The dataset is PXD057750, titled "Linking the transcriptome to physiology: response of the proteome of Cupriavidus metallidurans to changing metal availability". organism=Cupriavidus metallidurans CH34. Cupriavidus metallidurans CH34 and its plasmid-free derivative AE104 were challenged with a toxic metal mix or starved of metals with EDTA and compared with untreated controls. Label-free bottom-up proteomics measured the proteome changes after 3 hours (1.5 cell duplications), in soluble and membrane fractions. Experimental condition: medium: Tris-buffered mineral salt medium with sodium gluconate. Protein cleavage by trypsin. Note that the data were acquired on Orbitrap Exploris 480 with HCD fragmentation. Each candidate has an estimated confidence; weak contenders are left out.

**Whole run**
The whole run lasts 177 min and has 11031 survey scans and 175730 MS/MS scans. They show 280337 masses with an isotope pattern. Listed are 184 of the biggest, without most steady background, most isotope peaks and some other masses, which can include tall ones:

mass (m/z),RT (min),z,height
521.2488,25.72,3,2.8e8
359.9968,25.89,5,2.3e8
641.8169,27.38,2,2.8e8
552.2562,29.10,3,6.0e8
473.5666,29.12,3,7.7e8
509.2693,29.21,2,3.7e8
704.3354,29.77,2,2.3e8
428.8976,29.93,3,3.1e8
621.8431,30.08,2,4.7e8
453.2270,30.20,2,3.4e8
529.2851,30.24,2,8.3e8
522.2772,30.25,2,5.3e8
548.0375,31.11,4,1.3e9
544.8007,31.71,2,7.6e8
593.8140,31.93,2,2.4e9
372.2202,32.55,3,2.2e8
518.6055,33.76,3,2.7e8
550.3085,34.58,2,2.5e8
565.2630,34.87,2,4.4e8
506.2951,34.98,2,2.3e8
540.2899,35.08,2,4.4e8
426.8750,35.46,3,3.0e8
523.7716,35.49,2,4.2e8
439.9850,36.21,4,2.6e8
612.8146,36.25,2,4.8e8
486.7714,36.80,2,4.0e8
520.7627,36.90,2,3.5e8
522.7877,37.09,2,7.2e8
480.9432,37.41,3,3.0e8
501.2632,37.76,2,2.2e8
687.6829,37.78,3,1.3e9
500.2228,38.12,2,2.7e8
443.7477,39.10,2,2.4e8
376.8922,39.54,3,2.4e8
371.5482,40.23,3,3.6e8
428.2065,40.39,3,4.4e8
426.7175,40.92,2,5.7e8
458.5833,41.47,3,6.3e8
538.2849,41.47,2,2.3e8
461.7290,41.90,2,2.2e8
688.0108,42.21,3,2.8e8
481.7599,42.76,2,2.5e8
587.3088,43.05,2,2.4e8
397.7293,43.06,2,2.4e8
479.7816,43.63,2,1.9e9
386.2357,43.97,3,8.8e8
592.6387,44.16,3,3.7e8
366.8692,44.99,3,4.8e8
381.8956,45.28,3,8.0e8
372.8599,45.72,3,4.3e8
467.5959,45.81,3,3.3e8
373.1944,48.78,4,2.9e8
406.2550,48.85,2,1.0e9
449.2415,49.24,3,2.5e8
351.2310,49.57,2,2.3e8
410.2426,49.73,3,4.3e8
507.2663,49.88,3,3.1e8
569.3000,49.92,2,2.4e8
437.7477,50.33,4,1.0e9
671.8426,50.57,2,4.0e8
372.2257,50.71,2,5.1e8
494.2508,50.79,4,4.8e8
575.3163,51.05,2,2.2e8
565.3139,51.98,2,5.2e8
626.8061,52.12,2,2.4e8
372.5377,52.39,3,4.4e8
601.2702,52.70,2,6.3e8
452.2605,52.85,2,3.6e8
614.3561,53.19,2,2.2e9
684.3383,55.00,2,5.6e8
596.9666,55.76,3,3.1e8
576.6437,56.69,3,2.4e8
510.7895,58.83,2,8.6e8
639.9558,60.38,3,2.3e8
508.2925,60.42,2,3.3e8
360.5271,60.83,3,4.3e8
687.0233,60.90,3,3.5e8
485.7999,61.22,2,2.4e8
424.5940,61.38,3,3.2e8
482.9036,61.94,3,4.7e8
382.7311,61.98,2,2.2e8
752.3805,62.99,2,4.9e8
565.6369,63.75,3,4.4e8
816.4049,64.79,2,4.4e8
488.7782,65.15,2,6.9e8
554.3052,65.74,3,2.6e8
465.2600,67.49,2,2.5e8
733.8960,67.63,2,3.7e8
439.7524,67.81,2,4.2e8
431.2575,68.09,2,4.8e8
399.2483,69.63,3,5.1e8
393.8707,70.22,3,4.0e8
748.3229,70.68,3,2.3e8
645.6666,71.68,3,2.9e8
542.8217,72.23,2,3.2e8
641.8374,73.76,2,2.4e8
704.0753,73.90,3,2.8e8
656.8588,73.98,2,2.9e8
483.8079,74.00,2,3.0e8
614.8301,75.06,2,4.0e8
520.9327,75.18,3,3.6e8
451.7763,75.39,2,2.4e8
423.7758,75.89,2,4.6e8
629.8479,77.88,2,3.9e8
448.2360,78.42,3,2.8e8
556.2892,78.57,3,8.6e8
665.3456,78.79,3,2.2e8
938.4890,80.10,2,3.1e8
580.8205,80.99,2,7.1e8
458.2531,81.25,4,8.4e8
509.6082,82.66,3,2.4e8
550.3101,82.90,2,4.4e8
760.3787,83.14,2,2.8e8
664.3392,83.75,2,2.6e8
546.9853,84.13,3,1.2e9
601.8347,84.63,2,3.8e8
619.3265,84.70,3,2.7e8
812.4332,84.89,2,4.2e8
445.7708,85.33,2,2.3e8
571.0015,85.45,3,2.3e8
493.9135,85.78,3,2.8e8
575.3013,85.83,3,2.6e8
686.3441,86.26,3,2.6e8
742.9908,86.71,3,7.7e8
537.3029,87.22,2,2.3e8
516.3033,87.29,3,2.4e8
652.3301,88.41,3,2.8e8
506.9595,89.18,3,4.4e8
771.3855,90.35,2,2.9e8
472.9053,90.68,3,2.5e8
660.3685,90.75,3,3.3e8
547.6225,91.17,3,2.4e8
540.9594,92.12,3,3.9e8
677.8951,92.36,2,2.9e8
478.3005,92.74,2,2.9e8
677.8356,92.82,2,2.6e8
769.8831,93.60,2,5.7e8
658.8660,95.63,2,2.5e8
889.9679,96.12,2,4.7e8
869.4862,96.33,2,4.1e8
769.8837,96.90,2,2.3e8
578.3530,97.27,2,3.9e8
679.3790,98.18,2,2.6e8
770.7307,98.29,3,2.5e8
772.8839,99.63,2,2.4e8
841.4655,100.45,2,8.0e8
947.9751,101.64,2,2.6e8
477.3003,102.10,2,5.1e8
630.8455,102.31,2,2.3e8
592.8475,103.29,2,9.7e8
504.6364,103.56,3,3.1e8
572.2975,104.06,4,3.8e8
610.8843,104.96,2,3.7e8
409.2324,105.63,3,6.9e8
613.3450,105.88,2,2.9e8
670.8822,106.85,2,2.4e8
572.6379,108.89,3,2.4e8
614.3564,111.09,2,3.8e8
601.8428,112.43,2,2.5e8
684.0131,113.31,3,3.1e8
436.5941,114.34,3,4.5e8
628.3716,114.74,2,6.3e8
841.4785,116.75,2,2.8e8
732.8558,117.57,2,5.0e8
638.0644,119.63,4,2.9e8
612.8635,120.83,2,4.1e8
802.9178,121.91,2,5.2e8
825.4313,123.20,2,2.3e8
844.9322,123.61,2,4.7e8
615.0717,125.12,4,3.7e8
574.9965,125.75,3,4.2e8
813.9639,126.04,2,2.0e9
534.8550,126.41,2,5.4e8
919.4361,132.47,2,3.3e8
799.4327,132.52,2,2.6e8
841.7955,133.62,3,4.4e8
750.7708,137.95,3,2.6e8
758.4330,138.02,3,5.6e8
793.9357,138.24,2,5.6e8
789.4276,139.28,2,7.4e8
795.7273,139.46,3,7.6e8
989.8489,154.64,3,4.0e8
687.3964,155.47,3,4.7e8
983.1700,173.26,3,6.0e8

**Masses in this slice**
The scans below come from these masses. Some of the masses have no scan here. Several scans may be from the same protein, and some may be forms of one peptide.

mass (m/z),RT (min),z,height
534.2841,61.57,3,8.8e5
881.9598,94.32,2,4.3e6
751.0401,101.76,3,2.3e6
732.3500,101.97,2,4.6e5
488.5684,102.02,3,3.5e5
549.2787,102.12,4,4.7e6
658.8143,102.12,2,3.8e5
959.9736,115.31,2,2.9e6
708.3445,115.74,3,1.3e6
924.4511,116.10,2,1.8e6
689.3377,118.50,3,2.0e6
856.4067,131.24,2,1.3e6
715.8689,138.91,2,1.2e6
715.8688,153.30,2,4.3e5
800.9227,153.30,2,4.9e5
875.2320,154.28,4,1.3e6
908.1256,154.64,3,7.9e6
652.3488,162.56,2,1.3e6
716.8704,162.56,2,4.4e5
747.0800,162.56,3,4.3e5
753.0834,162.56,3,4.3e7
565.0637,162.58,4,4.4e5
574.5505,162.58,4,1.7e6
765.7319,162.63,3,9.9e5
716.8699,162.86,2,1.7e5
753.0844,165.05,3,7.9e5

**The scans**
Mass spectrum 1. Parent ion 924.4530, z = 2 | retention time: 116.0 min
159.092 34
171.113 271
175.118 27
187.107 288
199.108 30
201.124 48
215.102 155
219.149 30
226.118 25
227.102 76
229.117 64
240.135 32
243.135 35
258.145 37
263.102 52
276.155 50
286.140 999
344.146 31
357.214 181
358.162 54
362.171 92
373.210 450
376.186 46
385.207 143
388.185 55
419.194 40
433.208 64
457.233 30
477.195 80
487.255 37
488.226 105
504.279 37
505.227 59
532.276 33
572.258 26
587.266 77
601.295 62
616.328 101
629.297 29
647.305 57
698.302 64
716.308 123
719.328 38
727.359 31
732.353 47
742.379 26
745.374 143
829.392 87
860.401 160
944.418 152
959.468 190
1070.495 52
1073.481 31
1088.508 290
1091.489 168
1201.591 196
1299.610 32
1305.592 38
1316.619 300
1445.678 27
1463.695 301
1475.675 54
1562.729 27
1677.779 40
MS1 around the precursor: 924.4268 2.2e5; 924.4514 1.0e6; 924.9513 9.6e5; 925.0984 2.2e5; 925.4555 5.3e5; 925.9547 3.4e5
Interpretation: GIDVFDIEVDEKDPEK
ID confidence: secure
Source protein: Fused malic enzyme oxidoreductase phosphotransacetylase (maeB1, Q1LIV8)
Peak labels:
  286.140 b3
  373.210 y3
  1463.695 y12
  1316.619 y11
  1088.508 y9
  187.107 DV-28 internal
  171.113 b2
  1201.591 y10
  959.468 y8
  357.214 a4
  860.401 y7
  215.102 DV internal
  385.207 b4
  745.374 y6
  488.226 y4
  616.328 y5
  362.171 DVF internal
  477.195 DVFD internal
  227.102 PE internal
  229.117 ID internal
  601.295 y10^2+
  505.227 FDIE internal
  647.305 b6
  358.162 DIE internal
  1475.675 b13
  263.102 FD internal
  1070.495 y9-18
  276.155 y2
  201.124 ID-28 internal
  732.353 y12^2+
  376.186 FDI internal
  1677.779 y14
  258.145 a3
  504.279 a5
  243.135 IE internal
  532.276 b5
  1299.610 y11-17
  727.359 y6-18
  344.146 EVD internal
  199.108 PE-28 internal
  629.297 b6-18
  1445.678 y12-18
  742.379 b7-18

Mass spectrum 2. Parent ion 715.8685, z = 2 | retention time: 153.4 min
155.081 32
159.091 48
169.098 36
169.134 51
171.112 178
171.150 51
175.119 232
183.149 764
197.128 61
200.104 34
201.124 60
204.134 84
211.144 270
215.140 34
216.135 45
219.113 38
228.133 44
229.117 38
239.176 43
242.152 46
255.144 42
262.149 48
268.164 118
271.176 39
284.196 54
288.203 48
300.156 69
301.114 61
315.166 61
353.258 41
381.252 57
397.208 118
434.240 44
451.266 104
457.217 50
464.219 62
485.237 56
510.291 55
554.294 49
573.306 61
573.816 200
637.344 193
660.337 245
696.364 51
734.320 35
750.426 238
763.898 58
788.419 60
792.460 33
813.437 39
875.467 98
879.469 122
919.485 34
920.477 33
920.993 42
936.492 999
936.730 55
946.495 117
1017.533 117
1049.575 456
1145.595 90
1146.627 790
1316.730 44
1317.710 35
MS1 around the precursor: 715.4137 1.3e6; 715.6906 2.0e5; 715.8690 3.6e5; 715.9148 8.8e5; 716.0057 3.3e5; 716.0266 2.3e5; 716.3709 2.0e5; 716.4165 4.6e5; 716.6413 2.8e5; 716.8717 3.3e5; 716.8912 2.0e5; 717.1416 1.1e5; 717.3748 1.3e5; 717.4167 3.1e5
Interpretation: GDIGAAASKPVMEGK
ID confidence: probable
Source protein: Fused malic enzyme oxidoreductase phosphotransacetylase (maeB1, Q1LIV8)
Peak labels:
  660.337 y6
  1017.533 y10
  946.495 y9
  875.467 y8
  1145.595 y12
  204.134 y2
  464.219 y4
  315.166 y3-18
  573.306 y12^2+
  788.419 y7
  485.237 b6

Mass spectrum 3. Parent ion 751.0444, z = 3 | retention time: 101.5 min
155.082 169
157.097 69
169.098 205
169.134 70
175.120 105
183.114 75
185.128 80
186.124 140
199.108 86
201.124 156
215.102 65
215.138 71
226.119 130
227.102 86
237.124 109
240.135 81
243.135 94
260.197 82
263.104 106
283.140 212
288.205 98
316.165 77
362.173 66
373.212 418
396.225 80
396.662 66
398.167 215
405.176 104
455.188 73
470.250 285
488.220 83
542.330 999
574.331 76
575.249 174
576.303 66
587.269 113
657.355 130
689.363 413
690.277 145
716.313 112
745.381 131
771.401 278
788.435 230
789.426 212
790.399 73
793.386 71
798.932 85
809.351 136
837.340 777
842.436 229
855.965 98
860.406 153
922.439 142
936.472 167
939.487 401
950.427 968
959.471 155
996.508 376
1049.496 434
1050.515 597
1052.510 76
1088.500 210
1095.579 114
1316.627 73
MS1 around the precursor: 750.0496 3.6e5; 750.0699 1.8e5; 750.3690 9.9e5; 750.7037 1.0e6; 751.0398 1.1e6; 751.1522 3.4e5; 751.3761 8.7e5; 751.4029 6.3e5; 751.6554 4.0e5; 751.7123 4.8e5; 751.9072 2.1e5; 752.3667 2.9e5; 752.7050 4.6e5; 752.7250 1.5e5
Against scan 1, the neutral mass is about 403.22 Da heavier. Recurring here: that scan's y3, y6, y7, y8, y9 and y11. Moved by the same mass: that scan's b2 to 574.331 (b5 here), b3 to 689.363 (b6 here), b4 to 788.435 (b7 here), b6 to 1050.515 (b9 here).
Interpretation: K(+57.02)FAGIDVFDIEVDEKDPEK
ID confidence: probable
Next best: (+57.02)-KFAGIDVFDIEVDEKDPEK - outside chance
Positional isomers that this scan does not fully resolve.
Source protein: Fused malic enzyme oxidoreductase phosphotransacetylase (maeB1, Q1LIV8)
Peak labels, assuming the first:
  1050.515 b9
  373.212 y3
  689.363 b6
  771.401 b7-17
  788.435 b7
  1088.500 y9
  959.471 y8
  860.406 y7
  745.381 y6
  316.165 b2-17
  574.331 b5
  1316.627 y11
  362.173 DVF internal

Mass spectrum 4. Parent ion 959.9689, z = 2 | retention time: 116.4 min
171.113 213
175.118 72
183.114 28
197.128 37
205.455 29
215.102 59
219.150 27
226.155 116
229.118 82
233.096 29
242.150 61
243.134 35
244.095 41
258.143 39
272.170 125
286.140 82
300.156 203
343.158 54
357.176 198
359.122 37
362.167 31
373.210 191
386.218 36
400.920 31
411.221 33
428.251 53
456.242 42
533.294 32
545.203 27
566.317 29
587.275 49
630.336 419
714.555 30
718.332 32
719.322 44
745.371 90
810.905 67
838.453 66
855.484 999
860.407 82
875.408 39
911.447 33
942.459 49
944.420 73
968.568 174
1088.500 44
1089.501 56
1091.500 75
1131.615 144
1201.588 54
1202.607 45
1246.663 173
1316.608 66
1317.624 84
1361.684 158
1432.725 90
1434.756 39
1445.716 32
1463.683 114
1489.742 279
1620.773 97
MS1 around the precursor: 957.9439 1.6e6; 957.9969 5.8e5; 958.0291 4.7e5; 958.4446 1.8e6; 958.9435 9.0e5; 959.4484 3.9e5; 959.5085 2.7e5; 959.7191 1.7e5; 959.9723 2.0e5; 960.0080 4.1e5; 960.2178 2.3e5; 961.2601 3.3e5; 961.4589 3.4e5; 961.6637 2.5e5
Relative to scan 1, this peptide measures about 71.03 Da heavier. The peaks in common include scan 1's y3, y6, y7, y9, y10, y11 and y12. Moved by the same mass: that scan's b2 to 242.150 (b3 here), b3 to 357.176 (b4 here), b4 to 456.242 (b5 here), b6 to 718.332 (b7 here).
Interpretation: AGIDVFDIEVDEKDPEK
ID confidence: secure
Source protein: Fused malic enzyme oxidoreductase phosphotransacetylase (maeB1, Q1LIV8)
Peak labels:
  357.176 b4
  373.210 y3
  1463.683 y12
  745.371 y6
  860.407 y7
  1316.608 y11
  242.150 b3
  1089.501 y9 13C
  1201.588 y10
  428.251 a5
  942.459 b9-18
  1088.500 y9
  456.242 b5
  258.143 y2-18
  718.332 b7

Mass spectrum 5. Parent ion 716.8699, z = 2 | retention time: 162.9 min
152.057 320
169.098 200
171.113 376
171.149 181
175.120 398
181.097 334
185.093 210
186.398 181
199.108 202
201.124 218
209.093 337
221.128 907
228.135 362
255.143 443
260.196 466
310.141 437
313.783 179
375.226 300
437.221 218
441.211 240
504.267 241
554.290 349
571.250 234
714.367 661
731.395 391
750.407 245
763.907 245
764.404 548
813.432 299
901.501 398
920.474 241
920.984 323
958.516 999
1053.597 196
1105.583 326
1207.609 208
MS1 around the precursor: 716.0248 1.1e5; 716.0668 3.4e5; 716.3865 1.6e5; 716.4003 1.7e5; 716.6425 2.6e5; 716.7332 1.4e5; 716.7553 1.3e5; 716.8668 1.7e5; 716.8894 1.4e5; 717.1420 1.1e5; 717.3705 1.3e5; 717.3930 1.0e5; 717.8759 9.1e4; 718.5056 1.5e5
Interpretation: EPTFGGINLEDIK
ID confidence: secure
Source protein: Fused malic enzyme oxidoreductase phosphotransacetylase (maeB1, Q1LIV8)
Peak labels:
  958.516 y9
  714.367 y6-17
  260.196 y2
  310.141 b3-18
  901.501 y8
  731.395 y6
  171.113 GI internal
  228.135 IN internal
  209.093 b2-18
  1105.583 y10
  375.226 y3
  504.267 y4
  571.250 b6-18
  199.108 a2

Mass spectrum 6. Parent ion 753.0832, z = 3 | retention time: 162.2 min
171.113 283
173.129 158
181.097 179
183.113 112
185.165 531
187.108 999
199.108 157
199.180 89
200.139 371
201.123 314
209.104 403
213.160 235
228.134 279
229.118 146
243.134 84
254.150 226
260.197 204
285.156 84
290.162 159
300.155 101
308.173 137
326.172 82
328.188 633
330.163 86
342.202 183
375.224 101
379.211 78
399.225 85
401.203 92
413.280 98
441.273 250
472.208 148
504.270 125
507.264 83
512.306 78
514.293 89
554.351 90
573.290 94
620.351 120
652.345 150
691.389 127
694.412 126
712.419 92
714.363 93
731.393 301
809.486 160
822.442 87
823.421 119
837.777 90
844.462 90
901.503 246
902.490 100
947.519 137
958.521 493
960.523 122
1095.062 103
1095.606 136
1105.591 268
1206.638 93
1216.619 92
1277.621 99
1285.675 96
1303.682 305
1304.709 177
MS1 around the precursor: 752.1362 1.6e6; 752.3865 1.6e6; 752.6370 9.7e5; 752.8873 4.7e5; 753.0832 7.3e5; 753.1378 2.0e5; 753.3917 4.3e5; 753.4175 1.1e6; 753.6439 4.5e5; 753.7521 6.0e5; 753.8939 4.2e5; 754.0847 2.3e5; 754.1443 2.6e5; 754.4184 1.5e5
Compared with scan 5, this peptide measures about 824.50 Da heavier. The peaks in common include scan 5's y2, y3, y4, y6, y8, y9 and y10.
Interpretation: LVDIIASLEPTFGGINLEDIK
ID confidence: secure
Source protein: Fused malic enzyme oxidoreductase phosphotransacetylase (maeB1, Q1LIV8)
Peak labels:
  328.188 b3
  185.165 a2
  958.521 y9
  1303.682 y12
  731.393 y6
  228.134 GGI internal
  1105.591 y10
  441.273 b4
  901.503 y8
  213.160 b2
  260.197 y2
  342.202 DII internal
  652.345 y12^2+
  472.208 NLED internal
  694.412 b7-18
  504.270 y4
  375.224 y3
  1285.675 y12-18
  714.363 y6-17
  1206.638 y11
  401.203 ASLE internal
  712.419 b7
  844.462 y7
  554.351 b5
  285.156 GIN internal

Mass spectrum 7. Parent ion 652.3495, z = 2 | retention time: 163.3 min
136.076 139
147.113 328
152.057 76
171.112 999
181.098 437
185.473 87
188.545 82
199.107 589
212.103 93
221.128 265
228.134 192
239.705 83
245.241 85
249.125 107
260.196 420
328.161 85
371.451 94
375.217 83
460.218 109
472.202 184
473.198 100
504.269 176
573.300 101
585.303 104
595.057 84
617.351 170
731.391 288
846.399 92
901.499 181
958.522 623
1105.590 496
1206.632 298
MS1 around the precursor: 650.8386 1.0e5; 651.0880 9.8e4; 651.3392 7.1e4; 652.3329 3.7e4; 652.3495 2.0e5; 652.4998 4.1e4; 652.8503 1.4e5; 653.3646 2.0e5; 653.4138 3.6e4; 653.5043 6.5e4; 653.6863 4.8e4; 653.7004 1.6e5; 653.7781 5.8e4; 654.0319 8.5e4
Against scan 5, this peptide measures about 129.04 Da lighter. Recurring here: scan 5's y2, y3, y4, y6, y8, y9 and y10.
Interpretation: PTFGGINLEDIK
ID confidence: secure
Source protein: Fused malic enzyme oxidoreductase phosphotransacetylase (maeB1, Q1LIV8)
Peak labels:
  171.112 a2
  958.522 y9
  199.107 b2
  1105.590 y10
  181.098 b2-18
  260.196 y2
  147.113 y1
  1206.632 y11
  731.391 y6
  228.134 IN internal
  472.202 NLED internal
  901.499 y8
  504.269 y4
  617.351 y5
  460.218 b5
  573.300 b6
  328.161 b3-18
  375.217 y3

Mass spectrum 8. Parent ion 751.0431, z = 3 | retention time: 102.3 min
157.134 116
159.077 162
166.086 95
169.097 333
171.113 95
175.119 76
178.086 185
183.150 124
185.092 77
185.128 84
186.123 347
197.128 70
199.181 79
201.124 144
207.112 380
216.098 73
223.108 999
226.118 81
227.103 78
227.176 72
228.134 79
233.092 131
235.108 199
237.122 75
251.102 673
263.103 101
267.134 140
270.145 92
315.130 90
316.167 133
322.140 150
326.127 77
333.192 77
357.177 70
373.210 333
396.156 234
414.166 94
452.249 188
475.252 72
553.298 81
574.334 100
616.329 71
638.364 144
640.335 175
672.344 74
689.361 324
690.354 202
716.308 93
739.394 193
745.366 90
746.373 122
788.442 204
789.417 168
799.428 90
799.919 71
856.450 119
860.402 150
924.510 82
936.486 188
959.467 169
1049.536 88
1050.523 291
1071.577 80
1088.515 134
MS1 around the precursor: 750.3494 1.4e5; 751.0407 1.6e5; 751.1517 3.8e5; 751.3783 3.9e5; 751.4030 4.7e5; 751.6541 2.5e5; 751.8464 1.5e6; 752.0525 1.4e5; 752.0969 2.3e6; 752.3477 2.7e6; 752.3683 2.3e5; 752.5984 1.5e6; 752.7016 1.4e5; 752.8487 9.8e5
Same precursor as scan 3. Recurring here: scan 3's b5, b6, b9, y3, y6, y7, y8 and y9.
Interpretation: K(+57.02)FAGIDVFDIEVDEKDPEK
ID confidence: favoured
Next best: (+57.02)-KFAGIDVFDIEVDEKDPEK - outside chance
Positional isomers that this scan does not fully resolve.
Source protein: Fused malic enzyme oxidoreductase phosphotransacetylase (maeB1, Q1LIV8)
Peak labels, assuming the first:
  373.210 y3
  689.361 b6
  1050.523 b9
  959.467 y8
  860.402 y7
  1088.515 y9
  316.167 b2-17
  574.334 b5
  745.366 y6
  333.192 b2
  475.252 IDVF internal
  616.329 y5
  357.177 AGID internal

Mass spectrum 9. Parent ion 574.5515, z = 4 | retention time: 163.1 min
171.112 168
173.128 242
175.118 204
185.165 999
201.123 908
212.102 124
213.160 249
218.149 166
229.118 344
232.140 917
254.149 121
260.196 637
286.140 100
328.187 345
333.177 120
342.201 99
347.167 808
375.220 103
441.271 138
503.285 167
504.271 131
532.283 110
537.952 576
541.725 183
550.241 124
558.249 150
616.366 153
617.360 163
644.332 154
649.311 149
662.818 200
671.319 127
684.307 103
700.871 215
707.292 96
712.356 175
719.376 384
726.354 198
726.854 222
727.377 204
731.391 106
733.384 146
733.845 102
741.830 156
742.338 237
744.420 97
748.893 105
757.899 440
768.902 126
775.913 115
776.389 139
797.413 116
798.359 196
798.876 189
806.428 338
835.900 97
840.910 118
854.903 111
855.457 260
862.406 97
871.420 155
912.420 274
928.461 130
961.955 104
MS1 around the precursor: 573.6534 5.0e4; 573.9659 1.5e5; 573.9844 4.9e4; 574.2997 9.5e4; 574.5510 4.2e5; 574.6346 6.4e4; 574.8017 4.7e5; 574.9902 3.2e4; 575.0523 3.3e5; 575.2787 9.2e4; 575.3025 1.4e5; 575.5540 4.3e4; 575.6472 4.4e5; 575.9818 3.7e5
Relative to scan 6, the neutral mass is about 37.95 Da heavier. Shared peaks include scan 6's b2, b3, b4, y2, y3, y4 and y6.
Interpretation: LVDIIASLEPTFGGINLEDIK with a calcium ion in place of two protons (+37.947 Da); the site is not settled
ID confidence: probable
Source protein: Fused malic enzyme oxidoreductase phosphotransacetylase (maeB1, Q1LIV8)
Peak labels:
  185.165 a2
  260.196 y2
  328.187 b3
  213.160 b2
  871.420 y16^2+
  441.271 b4
  504.271 y4
  731.391 y6
  375.220 y3
  342.201 DII internal
  862.406 y16-18^2+
  835.900 y15^2+

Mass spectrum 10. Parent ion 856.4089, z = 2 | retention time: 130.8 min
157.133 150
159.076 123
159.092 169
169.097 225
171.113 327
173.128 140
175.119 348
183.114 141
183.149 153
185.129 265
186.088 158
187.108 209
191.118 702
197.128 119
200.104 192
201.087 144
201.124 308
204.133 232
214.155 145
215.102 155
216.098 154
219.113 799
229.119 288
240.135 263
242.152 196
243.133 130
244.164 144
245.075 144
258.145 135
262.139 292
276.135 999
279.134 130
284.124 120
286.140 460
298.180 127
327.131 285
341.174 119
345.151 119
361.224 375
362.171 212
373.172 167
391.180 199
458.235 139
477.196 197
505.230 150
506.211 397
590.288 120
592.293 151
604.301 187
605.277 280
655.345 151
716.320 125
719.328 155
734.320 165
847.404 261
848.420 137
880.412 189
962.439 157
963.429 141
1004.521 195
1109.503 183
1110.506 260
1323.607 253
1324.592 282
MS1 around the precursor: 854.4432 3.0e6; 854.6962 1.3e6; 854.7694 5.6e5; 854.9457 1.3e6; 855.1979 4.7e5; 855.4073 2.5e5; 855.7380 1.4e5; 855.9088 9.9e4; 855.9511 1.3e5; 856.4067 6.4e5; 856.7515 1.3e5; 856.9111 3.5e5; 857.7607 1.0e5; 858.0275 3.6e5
Interpretation: FAGIDVFDIEVDEKD
ID confidence: secure
Source protein: Fused malic enzyme oxidoreductase phosphotransacetylase (maeB1, Q1LIV8)
Peak labels:
  276.135 b3
  219.113 b2
  191.118 a2
  286.140 GID internal
  506.211 y4
  262.139 y2
  605.277 y5
  847.404 y7
  1323.607 y11
  362.171 DVF internal
  391.180 y3
  477.196 DVFD internal
  242.152 AGI internal
  1109.503 y9
  373.172 y3-18
  734.320 y6
  962.439 y8
  505.230 FDIE internal
  716.320 y6-18

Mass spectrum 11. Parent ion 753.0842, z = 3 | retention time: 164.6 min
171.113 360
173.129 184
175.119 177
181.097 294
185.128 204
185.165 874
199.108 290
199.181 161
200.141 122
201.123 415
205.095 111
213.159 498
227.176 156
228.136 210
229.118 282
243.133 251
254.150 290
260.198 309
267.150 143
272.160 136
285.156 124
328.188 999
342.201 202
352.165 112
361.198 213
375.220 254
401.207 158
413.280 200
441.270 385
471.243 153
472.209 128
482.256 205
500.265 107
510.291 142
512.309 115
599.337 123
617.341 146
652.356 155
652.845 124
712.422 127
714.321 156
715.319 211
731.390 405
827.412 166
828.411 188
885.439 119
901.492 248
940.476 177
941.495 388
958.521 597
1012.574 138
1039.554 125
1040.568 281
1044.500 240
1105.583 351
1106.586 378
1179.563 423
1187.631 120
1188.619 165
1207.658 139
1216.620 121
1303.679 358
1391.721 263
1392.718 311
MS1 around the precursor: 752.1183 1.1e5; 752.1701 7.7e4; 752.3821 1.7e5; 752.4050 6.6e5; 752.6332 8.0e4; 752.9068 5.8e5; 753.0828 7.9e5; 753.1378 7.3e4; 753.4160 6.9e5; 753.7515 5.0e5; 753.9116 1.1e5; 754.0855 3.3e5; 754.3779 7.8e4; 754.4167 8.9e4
The same precursor as scan 6, but 2 min later. The peaks in common include scan 6's y2, y3, y6, y8, y9, y10, y12 and y12^2+.
Interpretation: LVDIIASLEPTFGGINLEDIK
ID confidence: secure
Source protein: Fused malic enzyme oxidoreductase phosphotransacetylase (maeB1, Q1LIV8)
Peak labels:
  328.188 b3
  185.165 a2
  958.521 y9
  213.159 b2
  201.123 SL internal
  731.390 y6
  941.495 y9-17
  441.270 b4
  1106.586 y10 13C
  171.113 GI internal
  1303.679 y12
  1105.583 y10
  260.198 y2
  181.097 PT-18 internal
  199.108 PT internal
  254.150 IAS-18 internal
  229.118 DI internal
  375.220 y3
  243.133 LE internal
  901.492 y8
  185.128 IA internal
  342.201 DII internal
  173.129 SL-28 internal
  1188.619 y11-18
  199.181 II-28 internal
  227.176 II internal
  652.356 y12^2+
  471.243 y9-17^2+
  617.341 y5
  272.160 IAS internal
  712.422 b7
  285.156 GIN internal
  599.337 y5-18
  205.095 FG internal

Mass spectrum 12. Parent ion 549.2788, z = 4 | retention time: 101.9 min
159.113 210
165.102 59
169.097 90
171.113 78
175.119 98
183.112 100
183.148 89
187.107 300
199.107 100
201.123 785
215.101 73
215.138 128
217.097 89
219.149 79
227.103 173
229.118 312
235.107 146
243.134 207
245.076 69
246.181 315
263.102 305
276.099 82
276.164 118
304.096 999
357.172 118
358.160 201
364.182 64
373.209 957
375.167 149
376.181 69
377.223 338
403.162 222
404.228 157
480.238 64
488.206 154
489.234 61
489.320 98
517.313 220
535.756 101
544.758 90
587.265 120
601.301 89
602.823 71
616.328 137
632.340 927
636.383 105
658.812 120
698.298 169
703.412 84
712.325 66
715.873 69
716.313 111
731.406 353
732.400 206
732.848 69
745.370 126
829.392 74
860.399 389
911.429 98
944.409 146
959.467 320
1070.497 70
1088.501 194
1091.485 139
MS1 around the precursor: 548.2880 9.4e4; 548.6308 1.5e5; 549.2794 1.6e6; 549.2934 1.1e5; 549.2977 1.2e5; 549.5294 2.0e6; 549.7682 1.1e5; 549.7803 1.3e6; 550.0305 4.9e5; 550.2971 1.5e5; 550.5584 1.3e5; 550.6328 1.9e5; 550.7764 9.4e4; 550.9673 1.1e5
Against scan 3, the neutral mass is about 57.03 Da lighter. The peaks in common include that scan's y3, y6, y7, y8 and y9. Moved by the same mass: scan 3's b5 to 517.313, b6 to 632.340, b7 to 731.406.
Interpretation: KFAGIDVFDIEVDEKDPEK
ID confidence: secure
Source protein: Fused malic enzyme oxidoreductase phosphotransacetylase (maeB1, Q1LIV8)
Peak labels:
  373.209 y3
  632.340 b6
  860.399 y7
  731.406 b7
  959.467 y8
  187.107 y3^2+
  517.313 b5
  358.160 DIE internal
  1088.501 y9
  404.228 b4
  616.328 y5
  745.370 y6
  658.812 y11^2+
  535.756 y9-18^2+
  489.320 a5
  544.758 y9^2+
  601.301 y10^2+
  703.412 a7
  1070.497 y9-18
  480.238 y8^2+
  364.182 y6-18^2+
  165.102 b3-18^2+

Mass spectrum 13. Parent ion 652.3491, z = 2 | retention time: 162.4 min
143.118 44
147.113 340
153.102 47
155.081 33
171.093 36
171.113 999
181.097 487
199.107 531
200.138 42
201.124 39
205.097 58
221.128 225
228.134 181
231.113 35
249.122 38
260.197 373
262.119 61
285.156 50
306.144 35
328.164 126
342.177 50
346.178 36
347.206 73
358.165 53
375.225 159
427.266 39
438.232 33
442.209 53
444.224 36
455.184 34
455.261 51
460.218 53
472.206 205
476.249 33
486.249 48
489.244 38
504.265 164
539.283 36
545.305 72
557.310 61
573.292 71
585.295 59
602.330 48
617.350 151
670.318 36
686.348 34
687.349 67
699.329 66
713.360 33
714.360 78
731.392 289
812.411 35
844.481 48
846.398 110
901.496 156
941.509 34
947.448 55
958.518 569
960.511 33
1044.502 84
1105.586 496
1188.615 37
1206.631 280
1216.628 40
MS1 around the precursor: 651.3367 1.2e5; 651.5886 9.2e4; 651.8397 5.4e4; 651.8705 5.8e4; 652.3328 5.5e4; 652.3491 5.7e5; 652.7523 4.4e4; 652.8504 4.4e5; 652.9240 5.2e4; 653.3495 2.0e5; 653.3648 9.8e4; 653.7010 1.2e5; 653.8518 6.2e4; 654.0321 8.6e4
The same precursor as scan 7. Recurring here: scan 7's y3, y4, y5, y6, y8, y9, y10 and y11.
Interpretation: PTFGGINLEDIK
ID confidence: secure
Source protein: Fused malic enzyme oxidoreductase phosphotransacetylase (maeB1, Q1LIV8)
Peak labels:
  171.113 a2
  958.518 y9
  199.107 b2
  1105.586 y10
  181.097 b2-18
  260.197 y2
  147.113 y1
  731.392 y6
  1206.631 y11
  221.128 TF-28 internal
  472.206 NLED internal
  228.134 IN internal
  504.265 y4
  375.225 y3
  901.496 y8
  617.350 y5
  328.164 b3-18
  1044.502 b10
  714.360 y6-17
  687.349 b7
  262.119 FGG internal
  205.097 FG internal
  442.209 b5-18
  460.218 b5
  342.177 GGIN internal
  285.156 GIN internal
  844.481 y7
  200.138 IN-28 internal
  249.122 TF internal
  1188.615 y11-18
  346.178 b3
  670.318 b7-17
  231.113 TF-18 internal
  306.144 TFG internal

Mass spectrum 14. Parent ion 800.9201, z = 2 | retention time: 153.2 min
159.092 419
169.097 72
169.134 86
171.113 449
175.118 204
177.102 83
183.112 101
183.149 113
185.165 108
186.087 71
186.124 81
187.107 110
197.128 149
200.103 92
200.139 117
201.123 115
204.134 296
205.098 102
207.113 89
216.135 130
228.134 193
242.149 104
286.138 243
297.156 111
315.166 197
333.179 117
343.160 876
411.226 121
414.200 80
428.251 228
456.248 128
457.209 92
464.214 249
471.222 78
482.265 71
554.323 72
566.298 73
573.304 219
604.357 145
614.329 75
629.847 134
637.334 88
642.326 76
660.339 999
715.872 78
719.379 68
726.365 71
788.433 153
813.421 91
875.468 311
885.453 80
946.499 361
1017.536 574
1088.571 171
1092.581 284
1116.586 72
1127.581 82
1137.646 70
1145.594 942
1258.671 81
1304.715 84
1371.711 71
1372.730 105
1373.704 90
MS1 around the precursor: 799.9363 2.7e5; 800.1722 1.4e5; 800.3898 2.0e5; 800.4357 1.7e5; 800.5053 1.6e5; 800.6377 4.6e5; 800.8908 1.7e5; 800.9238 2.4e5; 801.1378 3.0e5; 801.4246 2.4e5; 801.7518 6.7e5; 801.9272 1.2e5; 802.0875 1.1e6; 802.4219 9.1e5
Relative to scan 2, the neutral mass is about 170.10 Da heavier. The two peak together, so the shorter may have broken off the longer in the ion source. Shared peaks include scan 2's y4, y6, y7, y8, y9, y10, y12 and y12^2+.
Interpretation: GLGDIGAAASKPVMEGK
ID confidence: secure
Source protein: Fused malic enzyme oxidoreductase phosphotransacetylase (maeB1, Q1LIV8)
Peak labels:
  660.339 y6
  1145.594 y12
  343.160 b4
  1017.536 y10
  171.113 b2
  946.499 y9
  875.468 y8
  204.134 y2
  464.214 y4
  286.138 LGD internal
  428.251 a5
  573.304 y12^2+
  315.166 y3-18
  228.134 b3
  1088.571 y11
  788.433 y7
  197.128 PV internal
  629.847 y13^2+
  216.135 SK internal
  456.248 b5
  200.139 a3
  333.179 y3
  187.107 y2-17
  242.149 IGA internal
  200.103 GAA internal
  457.209 PVME internal
  813.421 b10
  1373.704 y14
  637.334 b8-18
  169.134 PV-28 internal
  1127.581 y12-18
  1258.671 y13
  186.124 y2-18
  715.872 y15^2+
  642.326 y6-18
  566.298 b7-18
  726.365 b9
  1137.646 b13

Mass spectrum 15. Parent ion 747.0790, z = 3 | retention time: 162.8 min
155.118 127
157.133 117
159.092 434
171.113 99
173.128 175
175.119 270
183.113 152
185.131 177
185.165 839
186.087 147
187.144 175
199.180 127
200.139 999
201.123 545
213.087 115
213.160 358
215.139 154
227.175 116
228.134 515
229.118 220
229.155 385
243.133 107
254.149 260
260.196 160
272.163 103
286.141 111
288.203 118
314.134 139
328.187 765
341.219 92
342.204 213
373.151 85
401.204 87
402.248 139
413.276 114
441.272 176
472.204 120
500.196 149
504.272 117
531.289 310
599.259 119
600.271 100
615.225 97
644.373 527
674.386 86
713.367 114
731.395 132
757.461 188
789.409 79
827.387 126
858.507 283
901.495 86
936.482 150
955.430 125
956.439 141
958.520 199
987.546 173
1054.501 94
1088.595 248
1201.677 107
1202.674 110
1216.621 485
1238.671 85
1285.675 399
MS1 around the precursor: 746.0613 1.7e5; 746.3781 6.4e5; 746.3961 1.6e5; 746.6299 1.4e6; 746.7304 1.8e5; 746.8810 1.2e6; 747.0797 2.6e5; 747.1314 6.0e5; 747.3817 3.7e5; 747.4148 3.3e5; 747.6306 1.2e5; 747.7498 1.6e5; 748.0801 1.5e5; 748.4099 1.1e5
Interpretation: LVDIIASLEPT(-18.01)FGGINLEDIK
ID confidence: outside chance
Source protein: Fused malic enzyme oxidoreductase phosphotransacetylase (maeB1, Q1LIV8), if the peptide is right
Peak labels:
  185.165 a2
  328.187 b3
  228.134 GGI internal
  1285.675 y12
  213.160 b2
  254.149 IAS-18 internal
  342.204 DII internal
  958.520 y9
  441.272 b4
  260.196 y2
  731.395 y6
  472.204 NLED internal
  504.272 y4
  413.276 a4
  272.163 IAS internal
  341.219 INL internal
  401.204 ASLE internal
  901.495 y8

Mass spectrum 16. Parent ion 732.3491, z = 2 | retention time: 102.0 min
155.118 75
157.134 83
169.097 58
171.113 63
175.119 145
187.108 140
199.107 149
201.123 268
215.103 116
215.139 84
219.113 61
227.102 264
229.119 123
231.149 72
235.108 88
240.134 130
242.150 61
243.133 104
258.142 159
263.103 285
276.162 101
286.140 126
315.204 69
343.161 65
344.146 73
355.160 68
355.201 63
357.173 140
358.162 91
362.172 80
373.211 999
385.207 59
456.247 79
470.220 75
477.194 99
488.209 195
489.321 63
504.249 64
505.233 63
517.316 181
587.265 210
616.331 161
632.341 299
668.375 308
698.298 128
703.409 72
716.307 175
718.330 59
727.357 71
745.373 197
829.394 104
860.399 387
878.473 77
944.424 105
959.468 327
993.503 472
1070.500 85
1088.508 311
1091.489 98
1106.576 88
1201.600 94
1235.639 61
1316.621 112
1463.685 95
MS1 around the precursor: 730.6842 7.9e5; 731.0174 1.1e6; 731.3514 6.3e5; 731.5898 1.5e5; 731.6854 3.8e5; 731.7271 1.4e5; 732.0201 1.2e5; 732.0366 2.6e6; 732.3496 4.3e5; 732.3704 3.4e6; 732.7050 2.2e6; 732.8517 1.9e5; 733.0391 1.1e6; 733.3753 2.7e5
Compared with scan 1, this peptide measures about 384.21 Da lighter. Shared peaks include scan 1's y3, y5, y6, y7, y8, y9, y10 and y11. Moved by the same mass: that scan's b6 to 263.103 (b2 here), b13 to 1091.489 (b9 here).
Interpretation: FDIEVDEKDPEK
ID confidence: secure
Source protein: Fused malic enzyme oxidoreductase phosphotransacetylase (maeB1, Q1LIV8)
Peak labels:
  373.211 y3
  860.399 y7
  959.468 y8
  1088.508 y9
  263.103 b2
  745.373 y6
  616.331 y5
  258.142 y2-18
  1316.621 y11
  1091.489 b9
  1463.685 precursor
  1201.600 y10
  358.162 DIE internal
  235.108 a2
  1070.500 y9-18
  470.220 y4-18
  344.146 EVD internal
  727.357 y6-18
  505.233 b4
  355.201 y3-18

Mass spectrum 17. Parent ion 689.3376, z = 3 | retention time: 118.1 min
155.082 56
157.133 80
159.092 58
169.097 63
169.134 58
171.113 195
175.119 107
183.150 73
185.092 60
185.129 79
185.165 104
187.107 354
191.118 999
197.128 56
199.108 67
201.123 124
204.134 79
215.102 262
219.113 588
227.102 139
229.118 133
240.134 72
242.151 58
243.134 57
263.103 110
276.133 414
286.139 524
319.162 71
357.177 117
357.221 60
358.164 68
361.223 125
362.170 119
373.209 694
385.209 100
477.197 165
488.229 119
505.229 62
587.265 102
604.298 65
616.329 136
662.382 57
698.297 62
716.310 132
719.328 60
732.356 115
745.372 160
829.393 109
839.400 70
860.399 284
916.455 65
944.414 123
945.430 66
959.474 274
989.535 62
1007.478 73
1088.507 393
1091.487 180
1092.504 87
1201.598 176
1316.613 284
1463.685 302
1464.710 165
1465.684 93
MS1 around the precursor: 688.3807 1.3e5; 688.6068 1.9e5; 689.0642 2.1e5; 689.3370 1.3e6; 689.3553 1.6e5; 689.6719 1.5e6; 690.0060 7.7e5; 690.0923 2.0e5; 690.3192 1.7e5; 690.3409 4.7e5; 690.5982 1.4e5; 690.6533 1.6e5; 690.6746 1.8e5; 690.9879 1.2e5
Against scan 12, this peptide measures about 128.10 Da lighter. Recurring here: scan 12's y3, y3^2+, y5, y6, y7, y8 and y9. Moved by the same mass: scan 12's b4 to 276.133 (b3 here).
Interpretation: FAGIDVFDIEVDEKDPEK
ID confidence: secure
Source protein: Fused malic enzyme oxidoreductase phosphotransacetylase (maeB1, Q1LIV8)
Peak labels:
  191.118 a2
  373.209 y3
  219.113 b2
  286.139 GID internal
  276.133 b3
  1088.507 y9
  187.107 y3^2+
  1463.685 y12
  860.399 y7
  1316.613 y11
  959.474 y8
  215.102 DV internal
  171.113 GI internal
  1201.598 y10
  477.197 DVFD internal
  745.372 y6
  227.102 PE internal
  616.329 y5
  229.118 ID internal
  201.123 ID-28 internal
  362.170 DVF internal
  488.229 y4
  357.177 AGID internal
  732.356 y12^2+
  263.103 FD internal
  385.209 GIDV internal
  839.400 y14^2+
  199.108 PE-28 internal
  505.229 FDIE internal
  242.151 AGI internal
  243.134 IE internal

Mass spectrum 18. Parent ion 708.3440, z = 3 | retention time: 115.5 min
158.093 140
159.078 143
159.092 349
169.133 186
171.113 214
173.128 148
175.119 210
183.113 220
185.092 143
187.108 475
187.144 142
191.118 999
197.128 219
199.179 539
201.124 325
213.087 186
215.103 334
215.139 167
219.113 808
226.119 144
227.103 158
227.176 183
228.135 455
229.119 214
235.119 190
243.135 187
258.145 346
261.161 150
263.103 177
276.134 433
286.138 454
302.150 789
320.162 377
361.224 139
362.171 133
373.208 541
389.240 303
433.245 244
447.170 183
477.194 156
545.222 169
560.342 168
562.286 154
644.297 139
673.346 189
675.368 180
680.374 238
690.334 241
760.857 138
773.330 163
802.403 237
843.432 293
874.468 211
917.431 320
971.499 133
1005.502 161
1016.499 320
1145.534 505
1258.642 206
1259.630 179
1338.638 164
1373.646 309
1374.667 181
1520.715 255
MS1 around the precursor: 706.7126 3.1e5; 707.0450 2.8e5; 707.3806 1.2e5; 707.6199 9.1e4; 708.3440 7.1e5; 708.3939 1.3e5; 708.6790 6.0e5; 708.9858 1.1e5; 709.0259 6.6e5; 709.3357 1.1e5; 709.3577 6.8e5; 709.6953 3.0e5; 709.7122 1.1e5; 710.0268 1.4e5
Compared with scan 17, the neutral mass is about 57.02 Da heavier. The peaks in common include that scan's b2, b3, y3 and y3^2+. Shifted by that mass: scan 17's y5 to 673.346, y6 to 802.403, y7 to 917.431, y8 to 1016.499, y9 to 1145.534.
Interpretation: FAGIDVFDIEVDEK(+57.02)DPEK
ID confidence: favoured
Source protein: Fused malic enzyme oxidoreductase phosphotransacetylase (maeB1, Q1LIV8), if the peptide is right
Peak labels:
  191.118 a2
  219.113 b2
  373.208 y3
  1145.534 y9
  187.108 y3^2+
  286.138 GID internal
  276.134 b3
  258.145 y2-18
  917.431 y7
  1016.499 y8
  1373.646 y11
  1520.715 y12
  802.403 y6
  673.346 y5
  545.222 DEK(+57.02)D internal
  760.857 y12^2+
  362.171 DVF internal

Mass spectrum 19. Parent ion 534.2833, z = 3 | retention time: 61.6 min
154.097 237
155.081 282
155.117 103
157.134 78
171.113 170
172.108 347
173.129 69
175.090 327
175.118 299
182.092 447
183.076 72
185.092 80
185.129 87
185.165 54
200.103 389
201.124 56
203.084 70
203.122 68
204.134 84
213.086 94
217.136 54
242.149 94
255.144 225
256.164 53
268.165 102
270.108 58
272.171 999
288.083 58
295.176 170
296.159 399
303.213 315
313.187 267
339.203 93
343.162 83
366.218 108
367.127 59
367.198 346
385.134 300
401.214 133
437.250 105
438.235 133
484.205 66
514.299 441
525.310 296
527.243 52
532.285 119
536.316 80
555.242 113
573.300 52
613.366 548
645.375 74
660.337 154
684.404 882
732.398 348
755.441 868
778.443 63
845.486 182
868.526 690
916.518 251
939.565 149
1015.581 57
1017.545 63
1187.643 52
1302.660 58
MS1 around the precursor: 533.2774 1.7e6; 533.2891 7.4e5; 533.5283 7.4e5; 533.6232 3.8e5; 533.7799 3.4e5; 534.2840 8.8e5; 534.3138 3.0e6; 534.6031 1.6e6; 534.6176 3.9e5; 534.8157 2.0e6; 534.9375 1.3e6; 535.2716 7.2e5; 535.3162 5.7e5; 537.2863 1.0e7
Same neutral mass as scan 14, at another charge, but 92 min earlier. Recurring here: scan 14's b2, b4, y2, y6, y10 and y12^2+.
Interpretation: GLGDIGAAASKPVMEGK
ID confidence: favoured
Source protein: Fused malic enzyme oxidoreductase phosphotransacetylase (maeB1, Q1LIV8), if the peptide is right
Peak labels:
  171.113 b2
  660.337 y6
  438.235 y8^2+
  204.134 y2
  343.162 b4
  1017.545 y10
  573.300 y12^2+

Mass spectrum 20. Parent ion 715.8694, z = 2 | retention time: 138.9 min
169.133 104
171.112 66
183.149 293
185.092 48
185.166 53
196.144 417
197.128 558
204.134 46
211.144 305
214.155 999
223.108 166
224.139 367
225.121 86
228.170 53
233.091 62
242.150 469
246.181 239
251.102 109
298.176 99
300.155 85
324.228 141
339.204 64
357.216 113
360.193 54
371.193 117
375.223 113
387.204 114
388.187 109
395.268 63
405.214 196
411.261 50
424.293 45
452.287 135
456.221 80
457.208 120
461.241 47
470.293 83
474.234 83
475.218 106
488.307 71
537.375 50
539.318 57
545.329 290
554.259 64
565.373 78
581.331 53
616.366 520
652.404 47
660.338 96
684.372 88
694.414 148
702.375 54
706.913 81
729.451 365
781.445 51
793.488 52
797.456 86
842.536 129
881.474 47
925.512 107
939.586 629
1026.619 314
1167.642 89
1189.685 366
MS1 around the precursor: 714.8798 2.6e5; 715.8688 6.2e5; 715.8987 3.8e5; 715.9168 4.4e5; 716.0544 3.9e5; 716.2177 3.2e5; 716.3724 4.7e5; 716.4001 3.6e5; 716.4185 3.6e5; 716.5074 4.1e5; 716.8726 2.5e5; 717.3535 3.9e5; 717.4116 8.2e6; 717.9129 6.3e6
Interpretation: unassigned

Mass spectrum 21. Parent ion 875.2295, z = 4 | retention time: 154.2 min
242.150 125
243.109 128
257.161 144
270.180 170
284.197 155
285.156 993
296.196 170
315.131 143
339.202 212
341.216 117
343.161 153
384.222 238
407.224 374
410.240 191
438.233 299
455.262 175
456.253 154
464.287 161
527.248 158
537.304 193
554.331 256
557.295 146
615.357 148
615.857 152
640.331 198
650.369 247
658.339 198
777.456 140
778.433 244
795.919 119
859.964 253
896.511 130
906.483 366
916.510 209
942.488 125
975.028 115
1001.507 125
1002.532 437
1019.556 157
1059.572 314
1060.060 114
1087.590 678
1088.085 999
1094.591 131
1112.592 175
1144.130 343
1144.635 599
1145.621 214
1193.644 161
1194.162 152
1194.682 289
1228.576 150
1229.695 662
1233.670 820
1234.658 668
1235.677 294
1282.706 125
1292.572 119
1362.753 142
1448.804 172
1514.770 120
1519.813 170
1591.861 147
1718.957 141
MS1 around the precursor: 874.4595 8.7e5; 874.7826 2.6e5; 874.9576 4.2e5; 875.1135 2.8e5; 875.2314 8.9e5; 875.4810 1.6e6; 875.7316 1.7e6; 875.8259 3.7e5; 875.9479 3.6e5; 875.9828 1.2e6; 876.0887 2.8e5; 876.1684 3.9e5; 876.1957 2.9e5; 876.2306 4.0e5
Interpretation: GNLVAVITNGTAVLGLGDIGAAASKPVMEGK(+58.01)AGLFK
ID confidence: outside chance
Source protein: Fused malic enzyme oxidoreductase phosphotransacetylase (maeB1, Q1LIV8), if the peptide is right
Peak labels:
  1088.085 y22^2+
  285.156 b3
  1234.658 y11
  1229.695 y25^2+
  1144.635 y23^2+
  1059.572 y21^2+
  438.233 b5-17
  554.331 b6
  778.433 y7
  384.222 b4
  537.304 b6-17
  455.262 b5
  270.180 VAV internal
  464.287 y4
  1193.644 b13-17
  284.197 LVA internal
  343.161 GLGD internal
  1194.162 y24^2+
  1591.861 y15
  257.161 a3
  1362.753 y12
  1094.591 b12-17
  242.150 IGA internal

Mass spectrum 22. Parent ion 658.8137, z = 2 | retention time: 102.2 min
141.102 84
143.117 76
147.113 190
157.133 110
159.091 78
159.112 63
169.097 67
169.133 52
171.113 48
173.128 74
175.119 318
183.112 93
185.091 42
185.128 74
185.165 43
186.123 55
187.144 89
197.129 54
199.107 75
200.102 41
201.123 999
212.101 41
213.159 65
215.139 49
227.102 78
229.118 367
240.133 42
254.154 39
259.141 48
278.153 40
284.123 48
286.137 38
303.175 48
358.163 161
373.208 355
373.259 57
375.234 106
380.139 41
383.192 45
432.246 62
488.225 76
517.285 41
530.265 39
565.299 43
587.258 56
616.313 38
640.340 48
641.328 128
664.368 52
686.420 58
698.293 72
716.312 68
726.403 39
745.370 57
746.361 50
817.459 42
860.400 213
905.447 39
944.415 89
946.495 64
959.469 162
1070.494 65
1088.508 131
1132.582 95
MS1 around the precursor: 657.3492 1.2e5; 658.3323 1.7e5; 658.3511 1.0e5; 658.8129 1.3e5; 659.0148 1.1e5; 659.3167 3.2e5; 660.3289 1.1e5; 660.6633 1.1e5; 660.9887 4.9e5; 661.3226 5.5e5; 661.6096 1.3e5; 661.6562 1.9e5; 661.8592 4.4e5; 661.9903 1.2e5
Against scan 16, the neutral mass is about 147.07 Da lighter. Shared peaks include that scan's y3, y6, y7, y8 and y9. Moved by the same mass: scan 16's b4 to 358.163 (b3 here), b9 to 944.415 (b8 here).
Interpretation: DIEVDEKDPEK
ID confidence: secure
Source protein: Fused malic enzyme oxidoreductase phosphotransacetylase (maeB1, Q1LIV8)
Peak labels:
  201.123 a2
  229.118 b2
  373.208 y3
  860.400 y7
  147.113 y1
  959.469 y8
  358.163 b3
  1088.508 y9
  944.415 b8
  227.102 PE internal
  199.107 PE-28 internal
  1070.494 y9-18
  745.370 y6

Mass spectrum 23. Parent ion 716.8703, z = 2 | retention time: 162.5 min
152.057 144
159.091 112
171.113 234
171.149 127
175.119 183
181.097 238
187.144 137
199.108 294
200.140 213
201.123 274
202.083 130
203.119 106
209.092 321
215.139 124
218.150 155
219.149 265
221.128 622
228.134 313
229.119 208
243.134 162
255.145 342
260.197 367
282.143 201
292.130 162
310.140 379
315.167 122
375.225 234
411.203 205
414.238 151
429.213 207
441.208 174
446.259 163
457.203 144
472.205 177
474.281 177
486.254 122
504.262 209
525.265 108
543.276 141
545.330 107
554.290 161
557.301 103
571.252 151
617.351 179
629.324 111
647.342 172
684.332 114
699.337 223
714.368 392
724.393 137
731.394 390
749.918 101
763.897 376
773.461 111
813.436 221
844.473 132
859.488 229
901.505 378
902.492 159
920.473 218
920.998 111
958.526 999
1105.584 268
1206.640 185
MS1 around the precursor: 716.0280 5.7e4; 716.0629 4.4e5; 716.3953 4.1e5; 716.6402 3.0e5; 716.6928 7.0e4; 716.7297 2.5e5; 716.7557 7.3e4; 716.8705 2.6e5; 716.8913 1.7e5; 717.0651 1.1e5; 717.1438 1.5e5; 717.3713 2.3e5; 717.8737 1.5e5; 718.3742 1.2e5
The same precursor as scan 5 and at about the same time. Shared peaks include that scan's y2, y3, y4, y6, y8, y9 and y10.
Interpretation: EPTFGGINLEDIK
ID confidence: secure
Source protein: Fused malic enzyme oxidoreductase phosphotransacetylase (maeB1, Q1LIV8)
Peak labels:
  958.526 y9
  714.368 y6-17
  731.394 y6
  310.140 b3-18
  901.505 y8
  260.197 y2
  209.092 b2-18
  228.134 GGI internal
  199.108 a2
  1105.584 y10
  375.225 y3
  504.262 y4
  1206.640 y11
  617.351 y5
  472.205 NLED internal
  571.252 b6-18
  457.203 b4-18
  844.473 y7
  486.254 y4-18
  684.332 b7-18

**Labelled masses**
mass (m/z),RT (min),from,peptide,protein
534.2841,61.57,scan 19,GLGDIGAAASKPVMEGK (uncertain),"maeB1, if the peptide is right"
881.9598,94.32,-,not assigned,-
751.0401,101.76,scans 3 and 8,K(+57.02)FAGIDVFDIEVDEKDPEK (site uncertain),maeB1
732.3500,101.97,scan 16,FDIEVDEKDPEK,maeB1
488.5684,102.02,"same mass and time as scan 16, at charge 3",FDIEVDEKDPEK,maeB1
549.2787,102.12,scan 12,KFAGIDVFDIEVDEKDPEK,maeB1
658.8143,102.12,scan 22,DIEVDEKDPEK,maeB1
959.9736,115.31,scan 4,AGIDVFDIEVDEKDPEK,maeB1
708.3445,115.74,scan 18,FAGIDVFDIEVDEK(+57.02)DPEK (uncertain),"maeB1, if the peptide is right"
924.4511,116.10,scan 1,GIDVFDIEVDEKDPEK,maeB1
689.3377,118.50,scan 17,FAGIDVFDIEVDEKDPEK,maeB1
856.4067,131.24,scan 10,FAGIDVFDIEVDEKD,maeB1
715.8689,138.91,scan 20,not assigned,-
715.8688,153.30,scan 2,GDIGAAASKPVMEGK,maeB1
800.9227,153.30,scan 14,GLGDIGAAASKPVMEGK,maeB1
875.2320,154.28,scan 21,GNLVAVITNGTAVLGLGDIGAAASKPVMEGK(+58.01)AGLFK (only a guess),"maeB1, if the peptide is right"
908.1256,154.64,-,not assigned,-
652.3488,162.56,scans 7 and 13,PTFGGINLEDIK,maeB1
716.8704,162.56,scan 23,EPTFGGINLEDIK,maeB1
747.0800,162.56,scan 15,LVDIIASLEPT(-18.01)FGGINLEDIK (only a guess),"maeB1, if the peptide is right"
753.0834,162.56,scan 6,LVDIIASLEPTFGGINLEDIK,maeB1
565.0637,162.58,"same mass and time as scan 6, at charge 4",LVDIIASLEPTFGGINLEDIK,maeB1
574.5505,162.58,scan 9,LVDIIASLEPTFGGINLEDIK with a calcium ion in place of two protons (+37.947 Da); the site is not settled,maeB1
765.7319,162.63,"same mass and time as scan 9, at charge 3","LVDIIASLEPTFGGINLEDIK plus a calcium ion in place of two protons (+37.947 Da), site not determined",maeB1
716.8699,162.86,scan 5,EPTFGGINLEDIK,maeB1
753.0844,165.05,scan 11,LVDIIASLEPTFGGINLEDIK,maeB1

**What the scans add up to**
- Scans 1, 2, 3, 4, 5, 6, 7, 8, 9, 10, 11, 12, 13, 14, 16, 17, 22 and 23: 12 peptides of Fused malic enzyme oxidoreductase phosphotransacetylase (maeB1, Q1LIV8). These scans cover residues 181-197 and 203-242 of its 861 residues. Scans 15, 18, 19 and 21 may belong here too.